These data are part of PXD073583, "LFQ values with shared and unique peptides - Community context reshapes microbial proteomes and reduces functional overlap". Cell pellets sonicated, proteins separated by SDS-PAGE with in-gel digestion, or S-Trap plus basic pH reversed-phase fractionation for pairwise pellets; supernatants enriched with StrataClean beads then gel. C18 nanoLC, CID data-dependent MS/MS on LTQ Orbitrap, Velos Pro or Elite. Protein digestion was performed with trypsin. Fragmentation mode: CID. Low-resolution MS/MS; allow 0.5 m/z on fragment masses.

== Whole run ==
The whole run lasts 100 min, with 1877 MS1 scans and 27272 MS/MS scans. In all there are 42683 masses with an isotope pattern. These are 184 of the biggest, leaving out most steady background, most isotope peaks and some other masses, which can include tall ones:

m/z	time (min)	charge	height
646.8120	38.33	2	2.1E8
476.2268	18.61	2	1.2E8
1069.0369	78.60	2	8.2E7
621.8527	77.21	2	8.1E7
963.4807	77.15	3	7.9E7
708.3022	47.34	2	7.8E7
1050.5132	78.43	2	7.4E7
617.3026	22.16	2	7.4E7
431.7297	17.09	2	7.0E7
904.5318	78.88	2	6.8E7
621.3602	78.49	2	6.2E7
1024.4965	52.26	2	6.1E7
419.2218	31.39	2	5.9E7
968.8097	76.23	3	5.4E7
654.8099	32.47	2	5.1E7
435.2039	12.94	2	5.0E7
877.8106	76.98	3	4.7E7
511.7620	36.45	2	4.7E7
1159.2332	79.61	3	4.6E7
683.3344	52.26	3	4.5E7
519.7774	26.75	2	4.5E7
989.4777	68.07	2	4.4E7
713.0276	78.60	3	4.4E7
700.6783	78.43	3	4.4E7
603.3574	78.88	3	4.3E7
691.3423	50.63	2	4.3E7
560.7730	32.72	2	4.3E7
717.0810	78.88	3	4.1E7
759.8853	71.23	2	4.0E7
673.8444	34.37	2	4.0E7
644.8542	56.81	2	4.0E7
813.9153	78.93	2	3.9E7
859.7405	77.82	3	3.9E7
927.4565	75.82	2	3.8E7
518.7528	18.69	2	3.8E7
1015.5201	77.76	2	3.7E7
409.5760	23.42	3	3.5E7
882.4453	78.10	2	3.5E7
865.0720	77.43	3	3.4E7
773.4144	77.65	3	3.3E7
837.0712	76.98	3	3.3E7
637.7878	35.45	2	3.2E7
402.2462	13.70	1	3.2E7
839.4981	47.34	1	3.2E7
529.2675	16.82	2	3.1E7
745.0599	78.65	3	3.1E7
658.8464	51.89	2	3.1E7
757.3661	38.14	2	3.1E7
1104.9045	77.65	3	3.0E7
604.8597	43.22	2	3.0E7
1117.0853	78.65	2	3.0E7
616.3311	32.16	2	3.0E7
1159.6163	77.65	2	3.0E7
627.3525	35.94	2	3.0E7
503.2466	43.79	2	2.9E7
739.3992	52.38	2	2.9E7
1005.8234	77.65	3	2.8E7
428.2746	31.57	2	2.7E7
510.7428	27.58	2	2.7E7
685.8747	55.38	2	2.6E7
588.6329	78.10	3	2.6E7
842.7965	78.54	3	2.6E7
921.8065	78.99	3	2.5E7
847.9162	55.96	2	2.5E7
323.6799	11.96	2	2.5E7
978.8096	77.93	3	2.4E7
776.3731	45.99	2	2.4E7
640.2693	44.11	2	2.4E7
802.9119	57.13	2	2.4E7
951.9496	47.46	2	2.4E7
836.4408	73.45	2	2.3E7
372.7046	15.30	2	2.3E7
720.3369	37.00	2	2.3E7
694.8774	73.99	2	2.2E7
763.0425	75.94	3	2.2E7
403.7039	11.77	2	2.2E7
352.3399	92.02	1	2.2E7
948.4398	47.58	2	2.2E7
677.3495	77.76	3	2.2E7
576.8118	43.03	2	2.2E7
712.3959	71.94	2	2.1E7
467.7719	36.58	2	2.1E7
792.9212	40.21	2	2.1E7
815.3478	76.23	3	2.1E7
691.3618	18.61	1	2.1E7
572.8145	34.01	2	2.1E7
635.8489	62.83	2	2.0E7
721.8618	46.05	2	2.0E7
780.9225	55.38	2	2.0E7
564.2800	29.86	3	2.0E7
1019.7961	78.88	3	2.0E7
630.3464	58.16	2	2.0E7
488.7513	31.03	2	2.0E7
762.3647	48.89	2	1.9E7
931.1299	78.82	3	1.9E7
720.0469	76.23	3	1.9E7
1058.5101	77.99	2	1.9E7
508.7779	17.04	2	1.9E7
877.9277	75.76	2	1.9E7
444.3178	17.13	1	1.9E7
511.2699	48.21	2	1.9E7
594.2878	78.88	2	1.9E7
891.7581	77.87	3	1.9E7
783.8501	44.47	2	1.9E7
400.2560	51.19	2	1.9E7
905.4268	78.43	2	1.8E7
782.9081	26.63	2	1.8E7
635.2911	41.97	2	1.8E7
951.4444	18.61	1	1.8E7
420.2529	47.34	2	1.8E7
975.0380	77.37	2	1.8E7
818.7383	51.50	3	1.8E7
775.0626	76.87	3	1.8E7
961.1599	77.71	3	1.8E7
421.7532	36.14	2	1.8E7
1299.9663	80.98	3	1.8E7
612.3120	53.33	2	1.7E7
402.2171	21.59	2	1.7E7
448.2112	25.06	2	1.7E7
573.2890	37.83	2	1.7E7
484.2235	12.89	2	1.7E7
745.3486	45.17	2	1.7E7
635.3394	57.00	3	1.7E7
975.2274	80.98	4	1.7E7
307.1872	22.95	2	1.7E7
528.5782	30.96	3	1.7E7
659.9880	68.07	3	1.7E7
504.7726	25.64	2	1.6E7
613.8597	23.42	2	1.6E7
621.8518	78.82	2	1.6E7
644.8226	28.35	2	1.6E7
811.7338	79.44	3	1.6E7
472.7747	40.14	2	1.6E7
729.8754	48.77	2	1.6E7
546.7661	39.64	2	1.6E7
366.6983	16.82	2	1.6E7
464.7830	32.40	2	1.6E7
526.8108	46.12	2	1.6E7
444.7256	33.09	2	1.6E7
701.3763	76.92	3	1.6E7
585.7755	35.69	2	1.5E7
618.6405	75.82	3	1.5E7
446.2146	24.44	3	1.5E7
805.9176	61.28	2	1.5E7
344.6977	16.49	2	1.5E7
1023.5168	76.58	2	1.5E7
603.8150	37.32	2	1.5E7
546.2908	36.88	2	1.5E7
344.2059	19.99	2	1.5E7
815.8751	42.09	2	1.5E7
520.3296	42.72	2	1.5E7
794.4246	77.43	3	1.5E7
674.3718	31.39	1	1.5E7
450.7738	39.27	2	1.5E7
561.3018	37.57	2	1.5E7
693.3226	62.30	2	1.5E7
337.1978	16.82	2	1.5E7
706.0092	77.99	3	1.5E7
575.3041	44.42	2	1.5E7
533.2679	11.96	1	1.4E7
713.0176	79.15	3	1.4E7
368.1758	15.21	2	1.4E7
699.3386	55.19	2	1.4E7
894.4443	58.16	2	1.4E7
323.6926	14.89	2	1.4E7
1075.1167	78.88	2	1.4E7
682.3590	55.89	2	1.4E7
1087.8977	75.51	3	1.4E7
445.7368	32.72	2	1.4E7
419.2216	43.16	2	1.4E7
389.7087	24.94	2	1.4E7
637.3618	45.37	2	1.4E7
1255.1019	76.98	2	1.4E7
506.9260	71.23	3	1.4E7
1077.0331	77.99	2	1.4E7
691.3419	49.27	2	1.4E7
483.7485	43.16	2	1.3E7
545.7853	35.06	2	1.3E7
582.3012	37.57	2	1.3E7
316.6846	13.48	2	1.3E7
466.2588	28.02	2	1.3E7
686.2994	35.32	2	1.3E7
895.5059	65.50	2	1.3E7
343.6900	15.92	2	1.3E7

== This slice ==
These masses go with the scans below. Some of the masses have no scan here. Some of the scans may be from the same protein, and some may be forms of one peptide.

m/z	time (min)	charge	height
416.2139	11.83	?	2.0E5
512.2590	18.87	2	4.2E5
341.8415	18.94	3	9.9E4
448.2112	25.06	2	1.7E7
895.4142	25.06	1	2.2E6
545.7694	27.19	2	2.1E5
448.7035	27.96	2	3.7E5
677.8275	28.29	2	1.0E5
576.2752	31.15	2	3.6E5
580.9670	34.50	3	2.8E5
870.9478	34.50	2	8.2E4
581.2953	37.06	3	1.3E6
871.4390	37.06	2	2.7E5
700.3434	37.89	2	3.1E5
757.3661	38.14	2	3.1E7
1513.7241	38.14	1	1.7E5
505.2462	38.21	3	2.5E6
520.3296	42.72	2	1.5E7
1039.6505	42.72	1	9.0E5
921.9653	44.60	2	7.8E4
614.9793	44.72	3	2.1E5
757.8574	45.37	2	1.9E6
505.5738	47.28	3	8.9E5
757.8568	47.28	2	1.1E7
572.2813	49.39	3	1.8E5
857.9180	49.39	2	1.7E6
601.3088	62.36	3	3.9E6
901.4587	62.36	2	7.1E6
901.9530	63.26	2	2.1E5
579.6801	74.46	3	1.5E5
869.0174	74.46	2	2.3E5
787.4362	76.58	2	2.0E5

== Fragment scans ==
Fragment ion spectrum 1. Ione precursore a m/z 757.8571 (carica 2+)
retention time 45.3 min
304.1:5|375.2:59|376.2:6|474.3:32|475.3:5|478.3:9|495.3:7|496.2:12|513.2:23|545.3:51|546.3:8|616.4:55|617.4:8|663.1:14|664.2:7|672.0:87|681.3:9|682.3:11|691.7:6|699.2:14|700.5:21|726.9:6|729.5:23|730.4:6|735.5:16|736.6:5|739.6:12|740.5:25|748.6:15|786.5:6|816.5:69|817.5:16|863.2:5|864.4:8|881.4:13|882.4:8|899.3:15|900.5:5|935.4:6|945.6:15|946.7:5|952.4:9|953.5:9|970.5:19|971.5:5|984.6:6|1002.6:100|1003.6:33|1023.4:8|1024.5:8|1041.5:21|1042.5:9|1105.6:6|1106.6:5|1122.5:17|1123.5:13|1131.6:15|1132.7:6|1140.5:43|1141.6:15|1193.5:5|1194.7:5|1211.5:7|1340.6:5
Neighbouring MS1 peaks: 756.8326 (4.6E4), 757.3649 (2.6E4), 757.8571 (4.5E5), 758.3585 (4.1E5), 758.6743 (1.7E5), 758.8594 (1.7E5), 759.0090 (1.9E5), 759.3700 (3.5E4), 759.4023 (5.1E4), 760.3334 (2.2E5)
Fragment ions:
y2 304.1
y3 375.2
y3 isotope 376.2
y4 474.3
y4 isotope 475.3
b5-H2O 495.3
b5-NH3 496.2
b5 513.2
y5 545.3
y5 isotope 546.3
y6 616.4
y6 isotope 617.4
y13-H2O++ 663.1
y13++ 672.0
b7-H2O 681.3
b7-NH3 682.3
b7 699.2
y14++ 700.5
y7 729.5
y7 isotope 730.4
y8 816.5
y8 isotope 817.5
b9-H2O 881.4
b9 899.3
b9 isotope 900.5
y9 945.6
y9 isotope 946.7
b10-H2O 952.4
b10-NH3 953.5
b10 970.5
b10 isotope 971.5
y10-H2O 984.6
y10 1002.6
y10 isotope 1003.6
b11-H2O 1023.4
b11 1041.5
b11 isotope 1042.5
b12-H2O 1122.5
y11 1131.6
y11 isotope 1132.7
b12 1140.5
b12 isotope 1141.6
b13-H2O 1193.5
b13-NH3 1194.7
b13 1211.5
b14 1340.6
Call: N[Deamidated]GPNEGESLAAVAER
How sure: very strong, 98%
Source protein: Phosphoglycerate kinase (pgk, A0A1M6EF15, Butyrivibrio fibrisolvens)

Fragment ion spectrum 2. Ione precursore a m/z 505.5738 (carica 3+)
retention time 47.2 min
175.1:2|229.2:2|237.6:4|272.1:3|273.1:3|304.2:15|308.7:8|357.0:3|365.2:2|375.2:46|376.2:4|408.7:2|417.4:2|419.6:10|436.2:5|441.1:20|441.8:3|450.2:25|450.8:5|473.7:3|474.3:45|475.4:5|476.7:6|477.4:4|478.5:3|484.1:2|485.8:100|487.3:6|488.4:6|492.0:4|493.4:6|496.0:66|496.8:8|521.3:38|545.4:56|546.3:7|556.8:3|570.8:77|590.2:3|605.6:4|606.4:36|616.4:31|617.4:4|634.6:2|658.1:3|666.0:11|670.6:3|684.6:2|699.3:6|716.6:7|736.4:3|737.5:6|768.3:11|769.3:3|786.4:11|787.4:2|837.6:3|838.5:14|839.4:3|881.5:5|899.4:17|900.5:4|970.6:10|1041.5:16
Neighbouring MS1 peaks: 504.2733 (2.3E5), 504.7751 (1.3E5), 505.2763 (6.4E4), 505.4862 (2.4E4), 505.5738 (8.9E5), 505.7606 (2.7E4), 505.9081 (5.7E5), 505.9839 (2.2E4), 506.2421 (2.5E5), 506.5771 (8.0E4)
Same neutral mass as scan 1, at another charge, but 2 min later. Recurring here: that scan's b9, b10, b11, y2, y3, y4, y5 and y6.
Fragment ions:
y1 175.1
y2 304.2
y6++ 308.7
y7++ 365.2
y3 375.2
y3 isotope 376.2
b9-H2O++ 441.1
b9++ 450.2
y4 474.3
y4 isotope 475.4
b10++ 485.8
b11++ 521.3
y5 545.4
y5 isotope 546.3
b12++ 570.8
b13++ 606.4
y6 616.4
y6 isotope 617.4
b7 699.3
b8-H2O 768.3
b8 786.4
b8 isotope 787.4
b9 899.4
b9 isotope 900.5
b10 970.6
b11 1041.5
Call: N[Deamidated]GPNEGESLAAVAER
How sure: strong, 90%
Competing matches: NGPN[Deamidated]EGESLAAVAER, very weak, 5%
Same sequence; the site is what is uncertain.
Source protein: Phosphoglycerate kinase (pgk, A0A1M6EF15, Butyrivibrio fibrisolvens)

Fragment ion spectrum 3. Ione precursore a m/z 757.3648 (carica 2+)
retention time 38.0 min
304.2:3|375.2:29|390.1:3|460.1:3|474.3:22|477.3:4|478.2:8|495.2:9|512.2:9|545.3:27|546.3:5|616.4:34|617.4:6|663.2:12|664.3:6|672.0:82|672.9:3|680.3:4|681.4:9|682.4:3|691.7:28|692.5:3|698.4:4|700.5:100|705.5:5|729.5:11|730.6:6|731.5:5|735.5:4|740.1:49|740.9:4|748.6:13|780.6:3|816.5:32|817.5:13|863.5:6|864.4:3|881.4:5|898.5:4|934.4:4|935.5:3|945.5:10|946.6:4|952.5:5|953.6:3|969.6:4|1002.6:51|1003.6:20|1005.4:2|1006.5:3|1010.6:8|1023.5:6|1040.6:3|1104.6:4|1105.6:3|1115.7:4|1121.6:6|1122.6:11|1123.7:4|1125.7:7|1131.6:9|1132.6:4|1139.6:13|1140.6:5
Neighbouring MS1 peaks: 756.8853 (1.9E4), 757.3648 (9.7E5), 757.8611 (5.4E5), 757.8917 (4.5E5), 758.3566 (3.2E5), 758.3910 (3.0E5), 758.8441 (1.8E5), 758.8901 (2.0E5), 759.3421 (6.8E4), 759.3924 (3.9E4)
Compared with scan 2, this peptide measures about 0.98 Da lighter. Shared peaks include that scan's y2, y3, y4, y5 and y6.
Fragment ions:
y2 304.2
y3 375.2
y4 474.3
b5-NH3 495.2
b5 512.2
y5 545.3
y5 isotope 546.3
y6 616.4
y6 isotope 617.4
y13++ 672.0
b7-H2O 680.3
b7 698.4
y14++ 700.5
y7 729.5
y7 isotope 730.6
p-H2O++ 748.6
y8 816.5
y8 isotope 817.5
b9-NH3 881.4
b9 898.5
y9 945.5
y9 isotope 946.6
b10-NH3 952.5
b10-NH3 isotope 953.6
b10 969.6
y10 1002.6
y10 isotope 1003.6
b11-NH3 1023.5
b11 1040.6
b12-H2O 1121.6
b12-NH3 1122.6
b12-NH3 isotope 1123.7
y11 1131.6
y11 isotope 1132.6
b12 1139.6
b12 isotope 1140.6
Call: NGPNEGESLAAVAER
How sure: very strong, 99%
Source protein: Phosphoglycerate kinase (pgk, A0A1M6EF15, Butyrivibrio fibrisolvens)

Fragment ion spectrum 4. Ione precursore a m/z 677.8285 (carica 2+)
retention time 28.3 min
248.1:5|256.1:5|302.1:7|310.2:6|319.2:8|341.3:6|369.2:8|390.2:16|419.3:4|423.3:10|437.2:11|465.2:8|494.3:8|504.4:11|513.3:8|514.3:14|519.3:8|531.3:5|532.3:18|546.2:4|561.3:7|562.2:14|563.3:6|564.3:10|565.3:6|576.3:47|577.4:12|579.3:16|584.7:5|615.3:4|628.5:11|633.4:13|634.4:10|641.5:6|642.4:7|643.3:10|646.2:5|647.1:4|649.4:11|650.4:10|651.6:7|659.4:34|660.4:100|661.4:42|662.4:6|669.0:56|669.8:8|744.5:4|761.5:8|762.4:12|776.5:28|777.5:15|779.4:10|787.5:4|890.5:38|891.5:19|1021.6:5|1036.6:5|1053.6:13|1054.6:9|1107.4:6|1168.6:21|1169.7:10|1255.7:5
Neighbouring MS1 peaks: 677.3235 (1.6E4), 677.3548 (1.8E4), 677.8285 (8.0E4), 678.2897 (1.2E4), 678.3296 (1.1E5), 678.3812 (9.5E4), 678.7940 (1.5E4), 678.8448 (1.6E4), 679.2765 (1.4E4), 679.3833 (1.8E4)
Fragment ions:
y2 248.1
b3 302.1
y3 319.2
y4 390.2
b4 465.2
y5 519.3
b5-H2O 561.3
b5-NH3 562.2
b5-NH3 isotope 563.3
y6 576.3
y6 isotope 577.4
b5 579.3
y12++ 628.5
y7-NH3 or b6-H2O 660.4
p-H2O++ 669.0
b7-H2O 761.5
b7-NH3 762.4
y8 776.5
y8 isotope 777.5
b7 779.4
y9 890.5
y9 isotope 891.5
y10 1053.6
y10 isotope 1054.6
b11 1107.4
y11 1168.6
y11 isotope 1169.7
y12 1255.7
Call: VSDYNVTGEAATK
How sure: very strong, 99%
Source protein: Phosphoglycerate kinase (pgk, A0A1M6EF15, Butyrivibrio fibrisolvens)

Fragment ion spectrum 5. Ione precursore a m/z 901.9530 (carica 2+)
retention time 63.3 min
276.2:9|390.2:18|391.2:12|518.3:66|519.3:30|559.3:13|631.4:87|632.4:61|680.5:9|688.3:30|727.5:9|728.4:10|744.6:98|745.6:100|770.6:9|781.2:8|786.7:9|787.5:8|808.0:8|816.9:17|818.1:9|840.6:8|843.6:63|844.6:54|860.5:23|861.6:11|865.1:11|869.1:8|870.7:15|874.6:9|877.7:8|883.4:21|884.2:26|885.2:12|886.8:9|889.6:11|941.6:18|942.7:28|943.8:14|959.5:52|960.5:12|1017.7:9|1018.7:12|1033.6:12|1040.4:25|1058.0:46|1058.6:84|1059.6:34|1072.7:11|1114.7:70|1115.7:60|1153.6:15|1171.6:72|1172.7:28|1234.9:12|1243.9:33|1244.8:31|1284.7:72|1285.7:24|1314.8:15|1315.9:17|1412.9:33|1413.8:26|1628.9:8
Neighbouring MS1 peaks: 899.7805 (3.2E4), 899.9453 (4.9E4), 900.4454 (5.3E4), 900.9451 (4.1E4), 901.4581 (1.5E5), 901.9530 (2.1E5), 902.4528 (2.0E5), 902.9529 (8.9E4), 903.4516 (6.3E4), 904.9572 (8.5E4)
Fragment ions:
y2 276.2
b6 559.3
b7 688.3
b8-H2O or y6-H2O 727.5
y6-NH3 or b8-NH3 728.4
y6 745.6
y15-H2O++ 808.0
b9 860.5
b9 isotope 861.6
b10 959.5
b10 isotope 960.5
b11-H2O 1040.4
y9 or b11 1058.6
y10 1115.7
b12-H2O 1153.6
b12 1171.6
b12 isotope 1172.7
b13 1284.7
b13 isotope 1285.7
y12 1315.9
b14 1412.9
b14 isotope 1413.8
b16 1628.9
Call: AVADMAEGDVVLLQN[Deamidated]TR
How sure: weak, 45%
Competing matches: AVADMAEGDVVLLQ[Deamidated]NTR, very weak, 25%; AVADMAEGDVVLLQNTR via the M+1 peak, very weak, 15%
Source protein: Phosphoglycerate kinase (pgk, A0A1M6EF15, Butyrivibrio fibrisolvens)

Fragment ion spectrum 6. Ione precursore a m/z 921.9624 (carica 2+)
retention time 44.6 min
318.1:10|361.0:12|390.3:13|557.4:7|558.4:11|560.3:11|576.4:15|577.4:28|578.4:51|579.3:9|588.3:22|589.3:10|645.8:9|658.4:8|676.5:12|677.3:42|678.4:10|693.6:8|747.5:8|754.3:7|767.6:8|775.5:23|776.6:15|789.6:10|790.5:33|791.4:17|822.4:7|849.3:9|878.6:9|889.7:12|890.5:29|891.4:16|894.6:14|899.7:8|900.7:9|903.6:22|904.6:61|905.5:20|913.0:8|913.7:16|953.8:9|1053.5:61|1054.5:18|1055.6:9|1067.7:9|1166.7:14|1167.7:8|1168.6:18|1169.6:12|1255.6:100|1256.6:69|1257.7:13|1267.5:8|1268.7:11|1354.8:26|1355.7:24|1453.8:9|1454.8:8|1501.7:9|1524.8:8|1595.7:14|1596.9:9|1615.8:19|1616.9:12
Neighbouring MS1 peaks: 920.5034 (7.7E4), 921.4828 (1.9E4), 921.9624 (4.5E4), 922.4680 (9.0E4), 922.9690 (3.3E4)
Relative to scan 4, this peptide measures about 488.27 Da heavier. Recurring here: scan 4's y4, y6, y9, y10, y11 and y12. Shifted by that mass: scan 4's b3 to 790.5 (b7 here), b5 to 1067.7 (b9 here), b7 to 1267.5 (b11 here), b11 to 1595.7 (b15 here).
Fragment ions:
y4 390.3
y6-H2O 558.4
a5 560.3
y6 576.4
b5 588.3
b5 isotope 589.3
b6-NH3 658.4
y7 677.3
y7 isotope 678.4
b7 790.5
b7 isotope 791.4
y9 890.5
y9 isotope 891.4
p-H2O++ 913.0
y10 1053.5
y10 isotope 1054.5
b9 1067.7
b10 1166.7
b10 isotope 1167.7
y11 1168.6
y11 isotope 1169.6
y12 1255.6
y12 isotope 1256.6
b11 1267.5
y13 1354.8
y13 isotope 1355.7
b13 1453.8
b13 isotope 1454.8
y14 1501.7
b14 1524.8
b15 1595.7
y15 1615.8
y15 isotope 1616.9
Call: KVNFVSDYNVTGEAATK
How sure: very strong, 99%
Source protein: Phosphoglycerate kinase (pgk, A0A1M6EF15, Butyrivibrio fibrisolvens)

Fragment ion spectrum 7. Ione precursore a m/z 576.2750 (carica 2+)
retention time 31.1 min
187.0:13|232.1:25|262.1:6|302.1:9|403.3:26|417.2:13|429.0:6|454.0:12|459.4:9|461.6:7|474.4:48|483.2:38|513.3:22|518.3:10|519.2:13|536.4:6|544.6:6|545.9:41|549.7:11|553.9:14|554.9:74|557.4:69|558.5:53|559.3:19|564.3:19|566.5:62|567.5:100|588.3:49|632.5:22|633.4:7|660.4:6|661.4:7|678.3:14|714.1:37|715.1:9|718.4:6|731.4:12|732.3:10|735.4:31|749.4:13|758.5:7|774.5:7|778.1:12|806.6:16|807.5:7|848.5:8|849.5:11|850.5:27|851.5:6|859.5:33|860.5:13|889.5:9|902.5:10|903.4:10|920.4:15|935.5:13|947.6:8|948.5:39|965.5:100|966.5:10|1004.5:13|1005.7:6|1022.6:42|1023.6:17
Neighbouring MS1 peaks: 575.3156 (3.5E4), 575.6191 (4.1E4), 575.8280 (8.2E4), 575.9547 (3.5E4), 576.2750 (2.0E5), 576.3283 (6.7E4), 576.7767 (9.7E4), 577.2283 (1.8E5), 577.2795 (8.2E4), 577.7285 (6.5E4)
Fragment ions:
b2 187.0
y2 232.1
b3 302.1
y3 403.3
b4 417.2
y4 474.4
y8++ 483.2
a5 536.4
b5 564.3
p-H2O++ 567.5
y5 588.3
b6-H2O 660.4
b6-NH3 661.4
b6 678.3
y6-NH3 718.4
b7-H2O 731.4
y6 735.4
b7 749.4
y7 850.5
y7 isotope 851.5
b8-H2O 902.5
b8-NH3 903.4
b8 920.4
y8 965.5
y8 isotope 966.5
Call: SVDDFNAK[Carbamyl]GR
How sure: strong, 90%
Source protein: Phosphoglycerate kinase (pgk, A0A1M6EF15, Butyrivibrio fibrisolvens)

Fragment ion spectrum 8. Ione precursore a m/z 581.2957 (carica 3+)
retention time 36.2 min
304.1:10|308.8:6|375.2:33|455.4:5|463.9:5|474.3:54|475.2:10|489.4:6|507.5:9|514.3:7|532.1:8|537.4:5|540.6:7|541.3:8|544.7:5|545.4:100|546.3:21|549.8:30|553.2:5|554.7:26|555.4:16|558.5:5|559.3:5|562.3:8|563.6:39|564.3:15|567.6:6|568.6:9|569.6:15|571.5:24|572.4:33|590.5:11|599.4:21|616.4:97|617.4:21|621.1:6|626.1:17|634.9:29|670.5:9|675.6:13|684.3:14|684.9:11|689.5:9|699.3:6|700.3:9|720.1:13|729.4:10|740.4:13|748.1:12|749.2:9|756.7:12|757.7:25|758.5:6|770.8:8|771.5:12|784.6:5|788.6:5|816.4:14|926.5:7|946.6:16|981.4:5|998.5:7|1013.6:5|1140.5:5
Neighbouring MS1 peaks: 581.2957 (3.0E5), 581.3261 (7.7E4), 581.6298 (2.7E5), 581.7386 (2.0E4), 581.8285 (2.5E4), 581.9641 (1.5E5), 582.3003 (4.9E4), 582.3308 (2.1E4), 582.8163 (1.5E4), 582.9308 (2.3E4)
Relative to scan 1, this peptide measures about 227.17 Da heavier. Shared peaks include that scan's y2, y3, y4, y5, y6, y7, y8 and y14++. Shifted by that mass: scan 1's b5 to 740.4 (b7 here), b7 to 926.5 (b9 here).
Fragment ions:
y2 304.1
y6++ 308.8
y3 375.2
b9++ 463.9
y4 474.3
y4 isotope 475.2
b10++ 507.5
y5 545.4
y5 isotope 546.3
b11++ 563.6
b12-H2O++ 590.5
b12++ or y6-NH3 599.4
y6 616.4
y6 isotope 617.4
b13-H2O++ 626.1
b13++ 634.9
b14-H2O++ 675.6
b14++ 684.3
y14++ 700.3
b15++ 720.1
y7 729.4
b7 740.4
y15++ 757.7
b16++ 784.6
y8 816.4
b9 926.5
Call: VKN[Deamidated]GPNEGESLAAVAER
How sure: strong, 85%
Competing matches: VKNGPN[Deamidated]EGESLAAVAER, very weak, 5%
Same sequence; the site is what is uncertain.
Source protein: Phosphoglycerate kinase (pgk, A0A1M6EF15, Butyrivibrio fibrisolvens)

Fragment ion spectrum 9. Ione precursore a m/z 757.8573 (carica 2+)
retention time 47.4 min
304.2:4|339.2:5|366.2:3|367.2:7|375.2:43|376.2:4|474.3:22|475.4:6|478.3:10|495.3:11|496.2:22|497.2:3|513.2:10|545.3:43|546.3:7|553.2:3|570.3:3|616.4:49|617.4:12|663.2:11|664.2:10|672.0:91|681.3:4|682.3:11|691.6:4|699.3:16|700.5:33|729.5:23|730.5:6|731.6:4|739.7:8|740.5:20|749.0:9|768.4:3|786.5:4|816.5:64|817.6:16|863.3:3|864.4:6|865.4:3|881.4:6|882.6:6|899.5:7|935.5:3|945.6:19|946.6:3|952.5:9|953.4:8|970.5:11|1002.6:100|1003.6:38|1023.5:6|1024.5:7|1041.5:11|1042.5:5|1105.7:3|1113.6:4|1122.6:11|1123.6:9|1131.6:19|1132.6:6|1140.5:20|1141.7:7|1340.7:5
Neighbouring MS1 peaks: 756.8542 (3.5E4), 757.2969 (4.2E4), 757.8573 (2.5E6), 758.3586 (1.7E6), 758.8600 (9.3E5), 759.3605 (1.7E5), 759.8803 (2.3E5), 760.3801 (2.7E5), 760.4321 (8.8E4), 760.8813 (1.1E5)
The same precursor as scan 1, but 2 min later. The peaks in common include scan 1's y6, y7, y8, y9, y10, y11, y13++ and y14++.
Fragment ions:
y2 304.2
b4-H2O 366.2
b4-NH3 367.2
y3 375.2
y3 isotope 376.2
y4 474.3
y4 isotope 475.4
b5-H2O 495.3
b5-NH3 496.2
b5-NH3 isotope 497.2
b5 513.2
y5 545.3
y5 isotope 546.3
b6-NH3 553.2
b6 570.3
y6 616.4
y6 isotope 617.4
y13++ 672.0
b7-H2O 681.3
b7-NH3 682.3
b7 699.3
y14++ 700.5
y7 729.5
y7 isotope 730.5
p-H2O++ 749.0
b8-H2O 768.4
y8 816.5
y8 isotope 817.6
b9-H2O 881.4
b9 899.5
y9 945.6
y9 isotope 946.6
b10-H2O 952.5
b10 970.5
y10 1002.6
y10 isotope 1003.6
b11-H2O 1023.5
b11-NH3 1024.5
b11 1041.5
b11 isotope 1042.5
y11-H2O 1113.6
b12-H2O 1122.6
b12-H2O isotope 1123.6
y11 1131.6
y11 isotope 1132.6
b12 1140.5
b12 isotope 1141.7
b14 1340.7
Call: N[Deamidated]GPNEGESLAAVAER
How sure: strong, 90%
Competing matches: NGPN[Deamidated]EGESLAAVAER, very weak, 10%
Same sequence; the site is what is uncertain.
Source protein: Phosphoglycerate kinase (pgk, A0A1M6EF15, Butyrivibrio fibrisolvens)

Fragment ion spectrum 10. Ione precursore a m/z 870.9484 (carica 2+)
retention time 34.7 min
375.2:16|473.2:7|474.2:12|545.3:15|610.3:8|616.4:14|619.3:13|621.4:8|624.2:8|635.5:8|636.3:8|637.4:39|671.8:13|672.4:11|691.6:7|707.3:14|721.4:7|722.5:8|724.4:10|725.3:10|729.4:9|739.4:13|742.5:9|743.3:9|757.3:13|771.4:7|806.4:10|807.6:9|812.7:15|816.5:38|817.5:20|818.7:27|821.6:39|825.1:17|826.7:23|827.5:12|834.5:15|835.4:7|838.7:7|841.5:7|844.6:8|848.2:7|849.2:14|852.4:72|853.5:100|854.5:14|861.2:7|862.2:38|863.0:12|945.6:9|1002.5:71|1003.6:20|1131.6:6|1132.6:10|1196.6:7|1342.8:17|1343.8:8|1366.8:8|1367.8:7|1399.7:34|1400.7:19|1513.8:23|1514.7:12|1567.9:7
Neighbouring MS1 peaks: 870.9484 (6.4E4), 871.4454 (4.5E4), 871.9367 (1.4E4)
Relative to scan 8, this peptide measures about 0.98 Da lighter. Recurring here: that scan's y3, y4, y5, y6, y7, y8 and y15++.
Fragment ions:
y3 375.2
y9++ 473.2
y4 474.2
y5 545.3
b6 610.3
y6 616.4
y13++ 671.8
y14-H2O++ 691.6
b7-H2O 721.4
b7-NH3 722.5
y7 729.4
b7 739.4
y15++ 757.3
y8 816.5
y8 isotope 817.5
y16++ 821.6
p-H2O++ 862.2
y9 945.6
y10 1002.5
y10 isotope 1003.6
y11 1131.6
b12 1196.6
y13 1342.8
y13 isotope 1343.8
b14 1366.8
b14 isotope 1367.8
y14 1399.7
y14 isotope 1400.7
y15 1513.8
y15 isotope 1514.7
Call: VKNGPNEGESLAAVAER
How sure: very strong, 99%
Source protein: Phosphoglycerate kinase (pgk, A0A1M6EF15, Butyrivibrio fibrisolvens)

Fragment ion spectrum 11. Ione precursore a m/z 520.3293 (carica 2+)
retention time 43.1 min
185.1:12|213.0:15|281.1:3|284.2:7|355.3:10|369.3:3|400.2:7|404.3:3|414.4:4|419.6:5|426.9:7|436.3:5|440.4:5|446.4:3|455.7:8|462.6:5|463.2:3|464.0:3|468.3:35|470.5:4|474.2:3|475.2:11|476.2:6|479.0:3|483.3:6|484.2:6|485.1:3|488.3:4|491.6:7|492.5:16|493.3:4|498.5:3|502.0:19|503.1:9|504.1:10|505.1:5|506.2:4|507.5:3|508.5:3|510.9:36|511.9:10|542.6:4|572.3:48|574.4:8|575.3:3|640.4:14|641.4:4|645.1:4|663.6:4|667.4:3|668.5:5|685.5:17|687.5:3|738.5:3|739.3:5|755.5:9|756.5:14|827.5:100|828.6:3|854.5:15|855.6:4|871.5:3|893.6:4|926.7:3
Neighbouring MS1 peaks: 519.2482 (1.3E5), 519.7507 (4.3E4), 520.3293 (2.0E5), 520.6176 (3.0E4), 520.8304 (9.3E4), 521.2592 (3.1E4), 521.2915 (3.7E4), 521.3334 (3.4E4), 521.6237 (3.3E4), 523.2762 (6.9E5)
Fragment ions:
a2 185.1
b2 213.0
b3 284.2
b4 355.3
a5 440.4
b5 468.3
y4 475.2
p-H2O++ 510.9
y5 572.3
y6-H2O 667.4
y6-NH3 668.5
y6 685.5
y7-H2O 738.5
y7 756.5
y8 827.5
y8 isotope 828.6
b9 893.6
y9 926.7
Call: IVAALPTINK
How sure: very strong, 99%
Source protein: Phosphoglycerate kinase (pgk, A0A1M6EF15, Butyrivibrio fibrisolvens)

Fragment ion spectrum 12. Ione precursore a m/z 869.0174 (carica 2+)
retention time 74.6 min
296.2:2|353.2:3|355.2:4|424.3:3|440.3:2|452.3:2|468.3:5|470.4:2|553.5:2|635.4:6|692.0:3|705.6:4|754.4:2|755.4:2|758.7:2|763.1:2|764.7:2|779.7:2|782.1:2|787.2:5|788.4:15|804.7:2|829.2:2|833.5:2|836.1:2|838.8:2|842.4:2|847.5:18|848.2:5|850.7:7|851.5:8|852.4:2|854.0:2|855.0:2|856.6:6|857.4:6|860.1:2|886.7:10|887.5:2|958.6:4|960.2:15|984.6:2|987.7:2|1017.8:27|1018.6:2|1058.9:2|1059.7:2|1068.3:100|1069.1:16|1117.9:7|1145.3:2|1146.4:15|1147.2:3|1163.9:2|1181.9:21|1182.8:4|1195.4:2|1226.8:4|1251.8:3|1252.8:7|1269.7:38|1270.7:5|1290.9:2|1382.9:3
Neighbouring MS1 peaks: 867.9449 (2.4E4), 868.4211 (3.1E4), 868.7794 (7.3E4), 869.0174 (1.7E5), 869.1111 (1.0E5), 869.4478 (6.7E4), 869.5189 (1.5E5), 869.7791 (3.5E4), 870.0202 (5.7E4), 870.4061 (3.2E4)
Fragment ions:
b4 355.2
b5 468.3
y12++ 635.4
y13++ 692.0
y9 958.6
b11-NH3 1117.9
y12-H2O 1251.8
y12-NH3 1252.8
y12 1269.7
y12 isotope 1270.7
a13 1290.9
y13 1382.9
Call: IVAALPTINKLIADGGK[Carbamyl]
How sure: very weak, 35%
Source protein: Phosphoglycerate kinase (pgk, A0A1M6EF15, Butyrivibrio fibrisolvens), if the peptide is right

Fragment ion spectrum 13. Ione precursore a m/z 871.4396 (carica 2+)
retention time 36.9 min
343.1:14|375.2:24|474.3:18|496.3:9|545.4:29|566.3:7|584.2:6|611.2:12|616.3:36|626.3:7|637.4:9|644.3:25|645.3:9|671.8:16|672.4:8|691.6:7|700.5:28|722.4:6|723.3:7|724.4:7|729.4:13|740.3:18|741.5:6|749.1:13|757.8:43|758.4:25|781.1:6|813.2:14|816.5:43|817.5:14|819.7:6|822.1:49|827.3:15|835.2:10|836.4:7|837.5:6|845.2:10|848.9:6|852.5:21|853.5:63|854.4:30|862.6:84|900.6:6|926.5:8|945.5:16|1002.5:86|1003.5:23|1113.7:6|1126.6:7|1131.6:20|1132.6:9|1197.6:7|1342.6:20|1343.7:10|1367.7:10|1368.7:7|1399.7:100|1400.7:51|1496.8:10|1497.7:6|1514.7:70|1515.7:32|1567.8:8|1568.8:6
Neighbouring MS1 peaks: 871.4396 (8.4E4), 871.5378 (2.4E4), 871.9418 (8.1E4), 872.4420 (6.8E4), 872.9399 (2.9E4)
The same neutral mass as scan 8, in a different charge state. Recurring here: that scan's y3, y4, y5, y6, y7, y8, y14++ and y15++.
Fragment ions:
b3 343.1
y3 375.2
y4 474.3
y5 545.4
y11++ 566.3
b6 611.2
y6 616.3
y13++ 671.8
y14-H2O++ 691.6
y14++ 700.5
b7-H2O 722.4
b7-NH3 723.3
y7 729.4
b7 740.3
b7 isotope 741.5
y15-H2O++ 749.1
y15++ 757.8
y8 816.5
y8 isotope 817.5
y16++ 822.1
p-H2O++ 862.6
b9 926.5
y9 945.5
y10 1002.5
y10 isotope 1003.5
y11-H2O 1113.7
b11 1126.6
y11 1131.6
y11 isotope 1132.6
b12 1197.6
y13 1342.6
y13 isotope 1343.7
b14 1367.7
b14 isotope 1368.7
y14 1399.7
y14 isotope 1400.7
y15-H2O 1496.8
y15 1514.7
y15 isotope 1515.7
b16 1567.8
b16 isotope 1568.8
Call: VKN[Deamidated]GPNEGESLAAVAER
How sure: strong, 95%
Source protein: Phosphoglycerate kinase (pgk, A0A1M6EF15, Butyrivibrio fibrisolvens)

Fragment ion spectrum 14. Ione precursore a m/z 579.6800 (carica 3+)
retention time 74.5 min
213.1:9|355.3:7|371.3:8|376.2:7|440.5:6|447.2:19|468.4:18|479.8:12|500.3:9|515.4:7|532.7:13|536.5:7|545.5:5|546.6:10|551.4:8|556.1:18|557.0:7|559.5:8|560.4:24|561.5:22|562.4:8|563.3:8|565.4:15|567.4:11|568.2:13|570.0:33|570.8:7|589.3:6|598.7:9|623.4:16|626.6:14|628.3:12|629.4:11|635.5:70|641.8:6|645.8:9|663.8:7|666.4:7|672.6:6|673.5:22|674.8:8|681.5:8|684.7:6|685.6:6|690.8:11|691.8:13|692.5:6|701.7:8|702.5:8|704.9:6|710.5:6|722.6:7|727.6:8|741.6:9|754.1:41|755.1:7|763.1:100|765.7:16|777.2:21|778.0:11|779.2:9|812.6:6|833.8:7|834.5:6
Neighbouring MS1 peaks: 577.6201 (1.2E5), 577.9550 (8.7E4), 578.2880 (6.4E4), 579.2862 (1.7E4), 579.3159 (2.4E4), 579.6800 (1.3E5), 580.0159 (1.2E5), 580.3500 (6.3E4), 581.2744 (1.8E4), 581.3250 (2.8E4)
Relative to scan 11, the neutral mass is about 697.37 Da heavier. Recurring here: that scan's b2, b4 and b5.
Fragment ions:
b2 213.1
b4 355.3
y4 376.2
y5 447.2
b5 468.4
y9++ 479.8
y10++ 536.5
y6 560.4
b6 565.4
y12++ 635.5
b7 666.4
y7 673.5
b13++ 681.5
y14++ 727.6
y15-H2O++ 754.1
y15++ 763.1
y16++ 812.6
Call: IVAALPTINK[Carbamyl]LIADGGK
How sure: strong, 85%
Source protein: Phosphoglycerate kinase (pgk, A0A1M6EF15, Butyrivibrio fibrisolvens)

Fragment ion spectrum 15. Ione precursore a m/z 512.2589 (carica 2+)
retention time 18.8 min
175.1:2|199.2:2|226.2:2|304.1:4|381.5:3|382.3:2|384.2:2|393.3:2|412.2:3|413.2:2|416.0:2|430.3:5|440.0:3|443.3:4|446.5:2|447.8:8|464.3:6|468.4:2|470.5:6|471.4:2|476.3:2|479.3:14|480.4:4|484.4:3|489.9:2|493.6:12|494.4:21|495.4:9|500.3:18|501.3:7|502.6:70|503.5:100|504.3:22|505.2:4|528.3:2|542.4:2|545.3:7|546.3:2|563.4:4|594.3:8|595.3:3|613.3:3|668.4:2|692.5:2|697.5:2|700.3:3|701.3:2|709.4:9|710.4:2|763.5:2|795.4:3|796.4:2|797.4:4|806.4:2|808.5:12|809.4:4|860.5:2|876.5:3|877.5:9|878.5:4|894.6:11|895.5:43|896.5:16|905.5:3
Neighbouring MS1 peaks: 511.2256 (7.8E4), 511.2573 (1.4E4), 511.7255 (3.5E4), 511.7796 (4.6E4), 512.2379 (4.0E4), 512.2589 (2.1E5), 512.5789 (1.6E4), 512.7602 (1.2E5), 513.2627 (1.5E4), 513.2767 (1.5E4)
Fragment ions:
b4-H2O 412.2
b4 430.3
y4 479.3
y4 isotope 480.4
p-H2O++ 503.5
b5 545.3
b5 isotope 546.3
y5 594.3
y5 isotope 595.3
y6 709.4
y6 isotope 710.4
b7 806.4
y7 808.5
y7 isotope 809.4
b8-NH3 860.5
b8 877.5
y8 895.5
y8 isotope 896.5
Call: KSVDDFNAK
How sure: very strong, 99%
Source protein: Phosphoglycerate kinase (pgk, A0A1M6EF15, Butyrivibrio fibrisolvens)

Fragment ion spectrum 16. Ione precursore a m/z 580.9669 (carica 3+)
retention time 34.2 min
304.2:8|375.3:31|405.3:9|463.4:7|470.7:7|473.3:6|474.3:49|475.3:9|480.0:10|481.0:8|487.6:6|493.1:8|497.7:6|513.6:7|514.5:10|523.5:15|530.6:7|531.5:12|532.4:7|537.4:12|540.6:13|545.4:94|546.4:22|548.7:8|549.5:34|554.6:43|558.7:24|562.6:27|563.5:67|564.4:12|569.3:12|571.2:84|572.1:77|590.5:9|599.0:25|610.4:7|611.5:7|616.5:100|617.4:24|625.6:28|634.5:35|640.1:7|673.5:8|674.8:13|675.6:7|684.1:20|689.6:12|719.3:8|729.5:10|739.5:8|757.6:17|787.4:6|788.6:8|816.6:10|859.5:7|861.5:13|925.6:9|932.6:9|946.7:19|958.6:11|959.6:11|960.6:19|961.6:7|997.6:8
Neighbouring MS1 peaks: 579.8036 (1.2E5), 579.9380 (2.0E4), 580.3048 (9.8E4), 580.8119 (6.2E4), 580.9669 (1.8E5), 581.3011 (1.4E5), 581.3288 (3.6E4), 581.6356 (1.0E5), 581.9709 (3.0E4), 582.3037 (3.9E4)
The same neutral mass as scan 10, at another charge. Recurring here: that scan's y3, y4, y5, y6, y7, y8, y9++ and y15++.
Fragment ions:
y2 304.2
y3 375.3
b9++ 463.4
y9++ 473.3
y4 474.3
y4 isotope 475.3
y5 545.4
y5 isotope 546.4
b11-H2O++ 554.6
b11++ 563.5
b12++ 599.0
b6 610.4
y6 616.5
y6 isotope 617.4
b13-H2O++ 625.6
b13++ 634.5
b14++ 684.1
b15++ 719.3
y7 729.5
b7 739.5
y15++ 757.6
y8 816.6
b9 925.6
Call: VKNGPNEGESLAAVAER
How sure: very strong, 99%
Source protein: Phosphoglycerate kinase (pgk, A0A1M6EF15, Butyrivibrio fibrisolvens)

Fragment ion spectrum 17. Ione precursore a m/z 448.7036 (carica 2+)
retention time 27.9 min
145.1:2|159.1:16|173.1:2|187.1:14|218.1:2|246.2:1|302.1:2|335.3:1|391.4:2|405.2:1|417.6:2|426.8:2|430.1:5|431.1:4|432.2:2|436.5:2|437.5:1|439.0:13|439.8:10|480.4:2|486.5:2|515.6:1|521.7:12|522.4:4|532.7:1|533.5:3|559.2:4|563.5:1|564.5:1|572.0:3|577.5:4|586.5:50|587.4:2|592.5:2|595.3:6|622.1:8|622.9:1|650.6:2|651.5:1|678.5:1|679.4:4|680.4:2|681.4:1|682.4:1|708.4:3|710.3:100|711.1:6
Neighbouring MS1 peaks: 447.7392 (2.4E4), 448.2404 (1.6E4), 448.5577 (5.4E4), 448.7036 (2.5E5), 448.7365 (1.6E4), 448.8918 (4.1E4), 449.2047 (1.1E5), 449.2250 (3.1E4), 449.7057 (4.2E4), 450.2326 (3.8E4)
Against scan 7, the neutral mass is about 255.14 Da lighter. The peaks in common include scan 7's b2 and b3. Moved by the same mass: that scan's y7 to 595.3 (y5 here), y8 to 710.3 (y6 here).
Fragment ions:
a2 159.1
b2 187.1
y2 218.1
b3 302.1
y5 595.3
b6 679.4
b6 isotope 680.4
y6 710.3
Call: SVDDFN[Deamidated]AK
How sure: very strong, 98%
Source protein: Phosphoglycerate kinase (pgk, A0A1M6EF15, Butyrivibrio fibrisolvens)

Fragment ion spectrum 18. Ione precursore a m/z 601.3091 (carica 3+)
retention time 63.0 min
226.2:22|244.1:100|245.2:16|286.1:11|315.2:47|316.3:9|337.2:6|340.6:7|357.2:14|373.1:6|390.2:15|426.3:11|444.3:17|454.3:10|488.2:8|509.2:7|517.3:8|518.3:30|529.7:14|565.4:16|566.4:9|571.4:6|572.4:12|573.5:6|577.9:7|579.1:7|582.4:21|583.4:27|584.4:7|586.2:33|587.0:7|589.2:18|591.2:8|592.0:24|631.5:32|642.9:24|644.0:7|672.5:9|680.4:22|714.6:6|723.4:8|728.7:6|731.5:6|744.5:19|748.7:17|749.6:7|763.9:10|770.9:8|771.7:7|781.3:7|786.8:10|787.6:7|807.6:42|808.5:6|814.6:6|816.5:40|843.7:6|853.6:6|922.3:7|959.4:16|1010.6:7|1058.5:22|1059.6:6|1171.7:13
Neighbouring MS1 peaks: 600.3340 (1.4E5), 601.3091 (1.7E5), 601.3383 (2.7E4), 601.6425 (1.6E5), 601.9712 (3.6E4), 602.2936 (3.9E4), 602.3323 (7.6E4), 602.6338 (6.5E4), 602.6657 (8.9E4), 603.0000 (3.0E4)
Fragment ions:
b4 357.2
y3 390.2
b5 488.2
y4 518.3
y9++ or b11++ 529.7
b12++ 586.2
y5 631.5
b13++ 642.9
y13-H2O++ 714.6
y13++ 723.4
y6 744.5
b15++ 763.9
y15-H2O++ 807.6
b16++ 814.6
y15++ 816.5
y7 843.7
b10 959.4
b11 1058.5
b11 isotope 1059.6
b12 1171.7
Call: AVADMAEGDVVLLQNTR
How sure: very strong, 99%
Source protein: Phosphoglycerate kinase (pgk, A0A1M6EF15, Butyrivibrio fibrisolvens)

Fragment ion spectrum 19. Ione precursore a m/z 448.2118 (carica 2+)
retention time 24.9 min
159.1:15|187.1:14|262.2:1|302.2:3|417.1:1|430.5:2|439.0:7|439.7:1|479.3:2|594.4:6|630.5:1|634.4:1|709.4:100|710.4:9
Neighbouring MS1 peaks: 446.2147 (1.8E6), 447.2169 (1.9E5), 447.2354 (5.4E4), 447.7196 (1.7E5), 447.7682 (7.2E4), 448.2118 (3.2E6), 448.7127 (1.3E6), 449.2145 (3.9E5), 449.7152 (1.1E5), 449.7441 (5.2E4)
Compared with scan 15, this peptide measures about 128.09 Da lighter. Recurring here: scan 15's y4, y5 and y6. Moved by the same mass: that scan's b4 to 302.2 (b3 here).
Fragment ions:
a2 159.1
b2 187.1
b3 302.2
y4 479.3
y5 594.4
y6 709.4
y6 isotope 710.4
Call: SVDDFNAK
How sure: strong, 90%
Source protein: Phosphoglycerate kinase (pgk, A0A1M6EF15, Butyrivibrio fibrisolvens)

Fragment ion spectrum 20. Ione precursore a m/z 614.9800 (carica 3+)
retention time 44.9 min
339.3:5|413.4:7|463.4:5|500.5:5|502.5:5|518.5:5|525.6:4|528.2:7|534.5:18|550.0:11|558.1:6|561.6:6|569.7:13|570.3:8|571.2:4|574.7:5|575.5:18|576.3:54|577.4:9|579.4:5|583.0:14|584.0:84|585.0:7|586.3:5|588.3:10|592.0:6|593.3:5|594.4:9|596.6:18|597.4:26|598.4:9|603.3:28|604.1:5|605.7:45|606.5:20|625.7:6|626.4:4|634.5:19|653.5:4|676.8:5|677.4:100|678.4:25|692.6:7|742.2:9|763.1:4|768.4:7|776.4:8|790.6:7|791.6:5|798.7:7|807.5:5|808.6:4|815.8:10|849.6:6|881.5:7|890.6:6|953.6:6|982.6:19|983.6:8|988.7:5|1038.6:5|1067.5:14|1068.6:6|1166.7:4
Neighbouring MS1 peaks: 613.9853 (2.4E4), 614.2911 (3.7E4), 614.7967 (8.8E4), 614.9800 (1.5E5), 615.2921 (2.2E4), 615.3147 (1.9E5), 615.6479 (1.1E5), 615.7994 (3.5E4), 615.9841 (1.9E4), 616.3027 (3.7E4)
The same neutral mass as scan 6, at another charge and at about the same time. Recurring here: scan 6's b5, b7, b9, b10, y6, y7 and y9.
Fragment ions:
b9++ 534.5
b5-H2O 570.3
b5-H2O isotope 571.2
y6 576.3
y6 isotope 577.4
b10++ 584.0
b5 588.3
b11++ 634.5
y7 677.4
y7 isotope 678.4
y8 776.4
b7 790.6
y9 890.6
b8 953.6
b9 1067.5
b9 isotope 1068.6
b10 1166.7
Call: KVNFVSDYNVTGEAATK
How sure: very strong, 99%
Source protein: Phosphoglycerate kinase (pgk, A0A1M6EF15, Butyrivibrio fibrisolvens)

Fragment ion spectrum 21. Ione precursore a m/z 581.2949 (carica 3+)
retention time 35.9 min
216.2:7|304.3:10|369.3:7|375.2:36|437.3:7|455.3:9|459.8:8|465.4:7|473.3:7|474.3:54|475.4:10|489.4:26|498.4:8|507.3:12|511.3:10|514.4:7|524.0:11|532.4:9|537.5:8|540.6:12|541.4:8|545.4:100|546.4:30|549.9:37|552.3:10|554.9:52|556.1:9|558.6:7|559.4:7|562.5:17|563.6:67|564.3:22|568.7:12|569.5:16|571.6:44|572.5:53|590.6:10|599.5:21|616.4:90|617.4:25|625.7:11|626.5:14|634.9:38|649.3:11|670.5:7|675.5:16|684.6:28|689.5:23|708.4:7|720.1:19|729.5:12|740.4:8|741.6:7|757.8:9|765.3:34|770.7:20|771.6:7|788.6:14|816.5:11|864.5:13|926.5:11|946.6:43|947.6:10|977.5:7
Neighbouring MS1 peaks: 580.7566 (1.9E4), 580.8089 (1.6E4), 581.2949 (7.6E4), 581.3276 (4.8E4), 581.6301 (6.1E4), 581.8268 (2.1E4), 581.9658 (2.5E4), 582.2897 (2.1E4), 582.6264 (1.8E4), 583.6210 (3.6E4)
The same neutral mass as scan 13, in a different charge state. Recurring here: scan 13's b9, y3, y4, y5, y6, y7, y8 and y15++.
Fragment ions:
y2 304.3
y3 375.2
y9++ 473.3
y4 474.3
y4 isotope 475.4
b10-H2O++ 498.4
b10++ 507.3
y5 545.4
y5 isotope 546.4
b11-H2O++ 554.9
b11++ 563.6
b12-H2O++ 590.6
b12++ 599.5
y6 616.4
y6 isotope 617.4
b13++ 634.9
b14-H2O++ 675.5
b14++ 684.6
b15++ 720.1
y7 729.5
b7 740.4
y15++ 757.8
y8 816.5
b9 926.5
Call: VKN[Deamidated]GPNEGESLAAVAER
How sure: moderate, 80%
Competing matches: VKNGPN[Deamidated]EGESLAAVAER, very weak, 15%
Same sequence; the site is what is uncertain.
Source protein: Phosphoglycerate kinase (pgk, A0A1M6EF15, Butyrivibrio fibrisolvens)

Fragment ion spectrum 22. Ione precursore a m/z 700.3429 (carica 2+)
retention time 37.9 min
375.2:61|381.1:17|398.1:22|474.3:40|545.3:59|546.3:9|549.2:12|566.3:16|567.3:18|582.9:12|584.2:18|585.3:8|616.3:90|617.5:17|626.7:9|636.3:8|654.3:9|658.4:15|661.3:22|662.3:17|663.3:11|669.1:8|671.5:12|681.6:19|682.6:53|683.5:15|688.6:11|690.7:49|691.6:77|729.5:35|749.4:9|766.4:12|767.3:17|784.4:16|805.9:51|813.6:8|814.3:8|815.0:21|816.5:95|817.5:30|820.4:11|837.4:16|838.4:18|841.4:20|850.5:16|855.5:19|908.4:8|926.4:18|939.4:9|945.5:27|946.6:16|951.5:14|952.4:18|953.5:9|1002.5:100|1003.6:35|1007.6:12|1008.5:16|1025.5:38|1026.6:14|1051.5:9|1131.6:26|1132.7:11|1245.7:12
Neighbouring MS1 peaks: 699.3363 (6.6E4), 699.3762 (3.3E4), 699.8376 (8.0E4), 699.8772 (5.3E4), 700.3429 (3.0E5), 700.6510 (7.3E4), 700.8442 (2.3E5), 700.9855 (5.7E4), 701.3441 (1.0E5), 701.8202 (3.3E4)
Compared with scan 3, this peptide measures about 114.04 Da lighter. The peaks in common include scan 3's y4, y5, y6, y7, y8, y9, y10 and y11. Shifted by that mass: that scan's b5 to 398.1 (b4 here), b7 to 584.2 (b6 here), b9 to 784.4 (b8 here), b10 to 855.5 (b9 here), b11 to 926.4 (b10 here).
Fragment ions:
y3 375.2
b4-NH3 381.1
b4 398.1
y4 474.3
y5 545.3
y5 isotope 546.3
b6-H2O or y11++ 566.3
b6-NH3 567.3
b6 584.2
b6 isotope 585.3
y6 616.3
y6 isotope 617.5
b7-NH3 654.3
p-H2O++ 691.6
y7 729.5
b8-H2O 766.4
b8-NH3 767.3
b8 784.4
y8 816.5
y8 isotope 817.5
b9-H2O 837.4
b9-NH3 838.4
b9 855.5
b10-H2O 908.4
b10 926.4
y9 945.5
y9 isotope 946.6
y10 1002.5
y10 isotope 1003.6
b11-H2O 1007.6
b11-NH3 1008.5
b11 1025.5
b11 isotope 1026.6
y11 1131.6
y11 isotope 1132.7
y12 1245.7
Call: GPNEGESLAAVAER
How sure: very strong, 99%
Source protein: Phosphoglycerate kinase (pgk, A0A1M6EF15, Butyrivibrio fibrisolvens)

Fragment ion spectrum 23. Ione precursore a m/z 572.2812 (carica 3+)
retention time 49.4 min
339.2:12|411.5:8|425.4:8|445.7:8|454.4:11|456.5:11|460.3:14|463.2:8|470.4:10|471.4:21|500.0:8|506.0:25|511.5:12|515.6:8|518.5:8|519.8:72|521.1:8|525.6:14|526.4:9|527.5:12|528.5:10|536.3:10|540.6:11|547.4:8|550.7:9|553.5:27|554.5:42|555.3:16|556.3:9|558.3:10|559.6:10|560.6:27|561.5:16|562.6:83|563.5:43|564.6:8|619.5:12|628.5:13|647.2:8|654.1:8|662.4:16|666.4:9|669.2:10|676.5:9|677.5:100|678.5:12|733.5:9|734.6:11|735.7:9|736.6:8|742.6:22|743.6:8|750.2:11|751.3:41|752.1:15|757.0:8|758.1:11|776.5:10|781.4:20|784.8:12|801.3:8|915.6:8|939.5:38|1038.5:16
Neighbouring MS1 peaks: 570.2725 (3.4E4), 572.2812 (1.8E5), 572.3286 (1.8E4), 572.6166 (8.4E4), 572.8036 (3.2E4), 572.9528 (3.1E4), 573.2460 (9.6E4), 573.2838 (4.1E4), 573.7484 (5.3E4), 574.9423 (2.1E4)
Compared with scan 6, this peptide measures about 128.09 Da lighter. Shared peaks include scan 6's y7. Moved by the same mass: scan 6's b5 to 460.3 (b4 here), b7 to 662.4 (b6 here), b9 to 939.5 (b8 here), b10 to 1038.5 (b9 here).
Fragment ions:
y7++ 339.2
y9++ 445.7
b4 460.3
b8++ 470.4
b9++ 519.8
y10++ 527.5
y6-H2O 558.3
y12++ 628.5
b6 662.4
y7 677.5
y7 isotope 678.5
b14++ 734.6
y14++ 751.3
y8 776.5
b8 939.5
b9 1038.5
Call: VNFVSDYNVTGEAATK
How sure: strong, 90%
Source protein: Phosphoglycerate kinase (pgk, A0A1M6EF15, Butyrivibrio fibrisolvens)

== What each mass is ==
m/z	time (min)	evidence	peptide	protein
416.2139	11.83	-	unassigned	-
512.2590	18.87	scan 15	KSVDDFNAK	pgk
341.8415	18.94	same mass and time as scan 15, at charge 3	KSVDDFNAK	pgk
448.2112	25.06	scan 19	SVDDFNAK	pgk
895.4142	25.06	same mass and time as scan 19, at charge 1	SVDDFNAK	pgk
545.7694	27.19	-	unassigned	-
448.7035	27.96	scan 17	SVDDFN[Deamidated]AK	pgk
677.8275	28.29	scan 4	VSDYNVTGEAATK	pgk
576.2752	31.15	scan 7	SVDDFNAK[Carbamyl]GR	pgk
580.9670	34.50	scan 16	VKNGPNEGESLAAVAER	pgk
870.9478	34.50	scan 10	VKNGPNEGESLAAVAER	pgk
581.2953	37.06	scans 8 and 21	VKN[Deamidated]GPNEGESLAAVAER (site uncertain)	pgk
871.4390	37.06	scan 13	VKN[Deamidated]GPNEGESLAAVAER	pgk
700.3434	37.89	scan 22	GPNEGESLAAVAER	pgk
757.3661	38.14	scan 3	NGPNEGESLAAVAER	pgk
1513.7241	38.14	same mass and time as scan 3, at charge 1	NGPNEGESLAAVAER	pgk
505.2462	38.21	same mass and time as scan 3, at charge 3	NGPNEGESLAAVAER	pgk
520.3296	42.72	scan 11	IVAALPTINK	pgk
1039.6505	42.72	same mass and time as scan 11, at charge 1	IVAALPTINK	pgk
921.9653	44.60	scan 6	KVNFVSDYNVTGEAATK	pgk
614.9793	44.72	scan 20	KVNFVSDYNVTGEAATK	pgk
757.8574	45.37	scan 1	N[Deamidated]GPNEGESLAAVAER	pgk
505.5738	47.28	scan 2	N[Deamidated]GPNEGESLAAVAER (site uncertain)	pgk
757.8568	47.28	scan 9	N[Deamidated]GPNEGESLAAVAER (site uncertain)	pgk
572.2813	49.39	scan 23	VNFVSDYNVTGEAATK	pgk
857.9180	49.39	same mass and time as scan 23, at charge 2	VNFVSDYNVTGEAATK	pgk
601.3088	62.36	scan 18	AVADMAEGDVVLLQNTR	pgk
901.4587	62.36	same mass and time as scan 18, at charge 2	AVADMAEGDVVLLQNTR	pgk
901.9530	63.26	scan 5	AVADMAEGDVVLLQN[Deamidated]TR (modification uncertain)	pgk
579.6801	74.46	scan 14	IVAALPTINK[Carbamyl]LIADGGK	pgk
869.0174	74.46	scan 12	IVAALPTINKLIADGGK[Carbamyl] (only a guess)	pgk, if the peptide is right
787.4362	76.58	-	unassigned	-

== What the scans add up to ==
- Scans 1, 2, 3, 4, 5, 6, 7, 8, 9, 10, 11, 13, 14, 15, 16, 17, 18, 19, 20, 21, 22 and 23: 12 peptides of Phosphoglycerate kinase (pgk, A0A1M6EF15, Butyrivibrio fibrisolvens). These scans cover residues 6-16, 39-55, 65-81 and 89-122 of its 412 residues. Scan 12 may belong here too.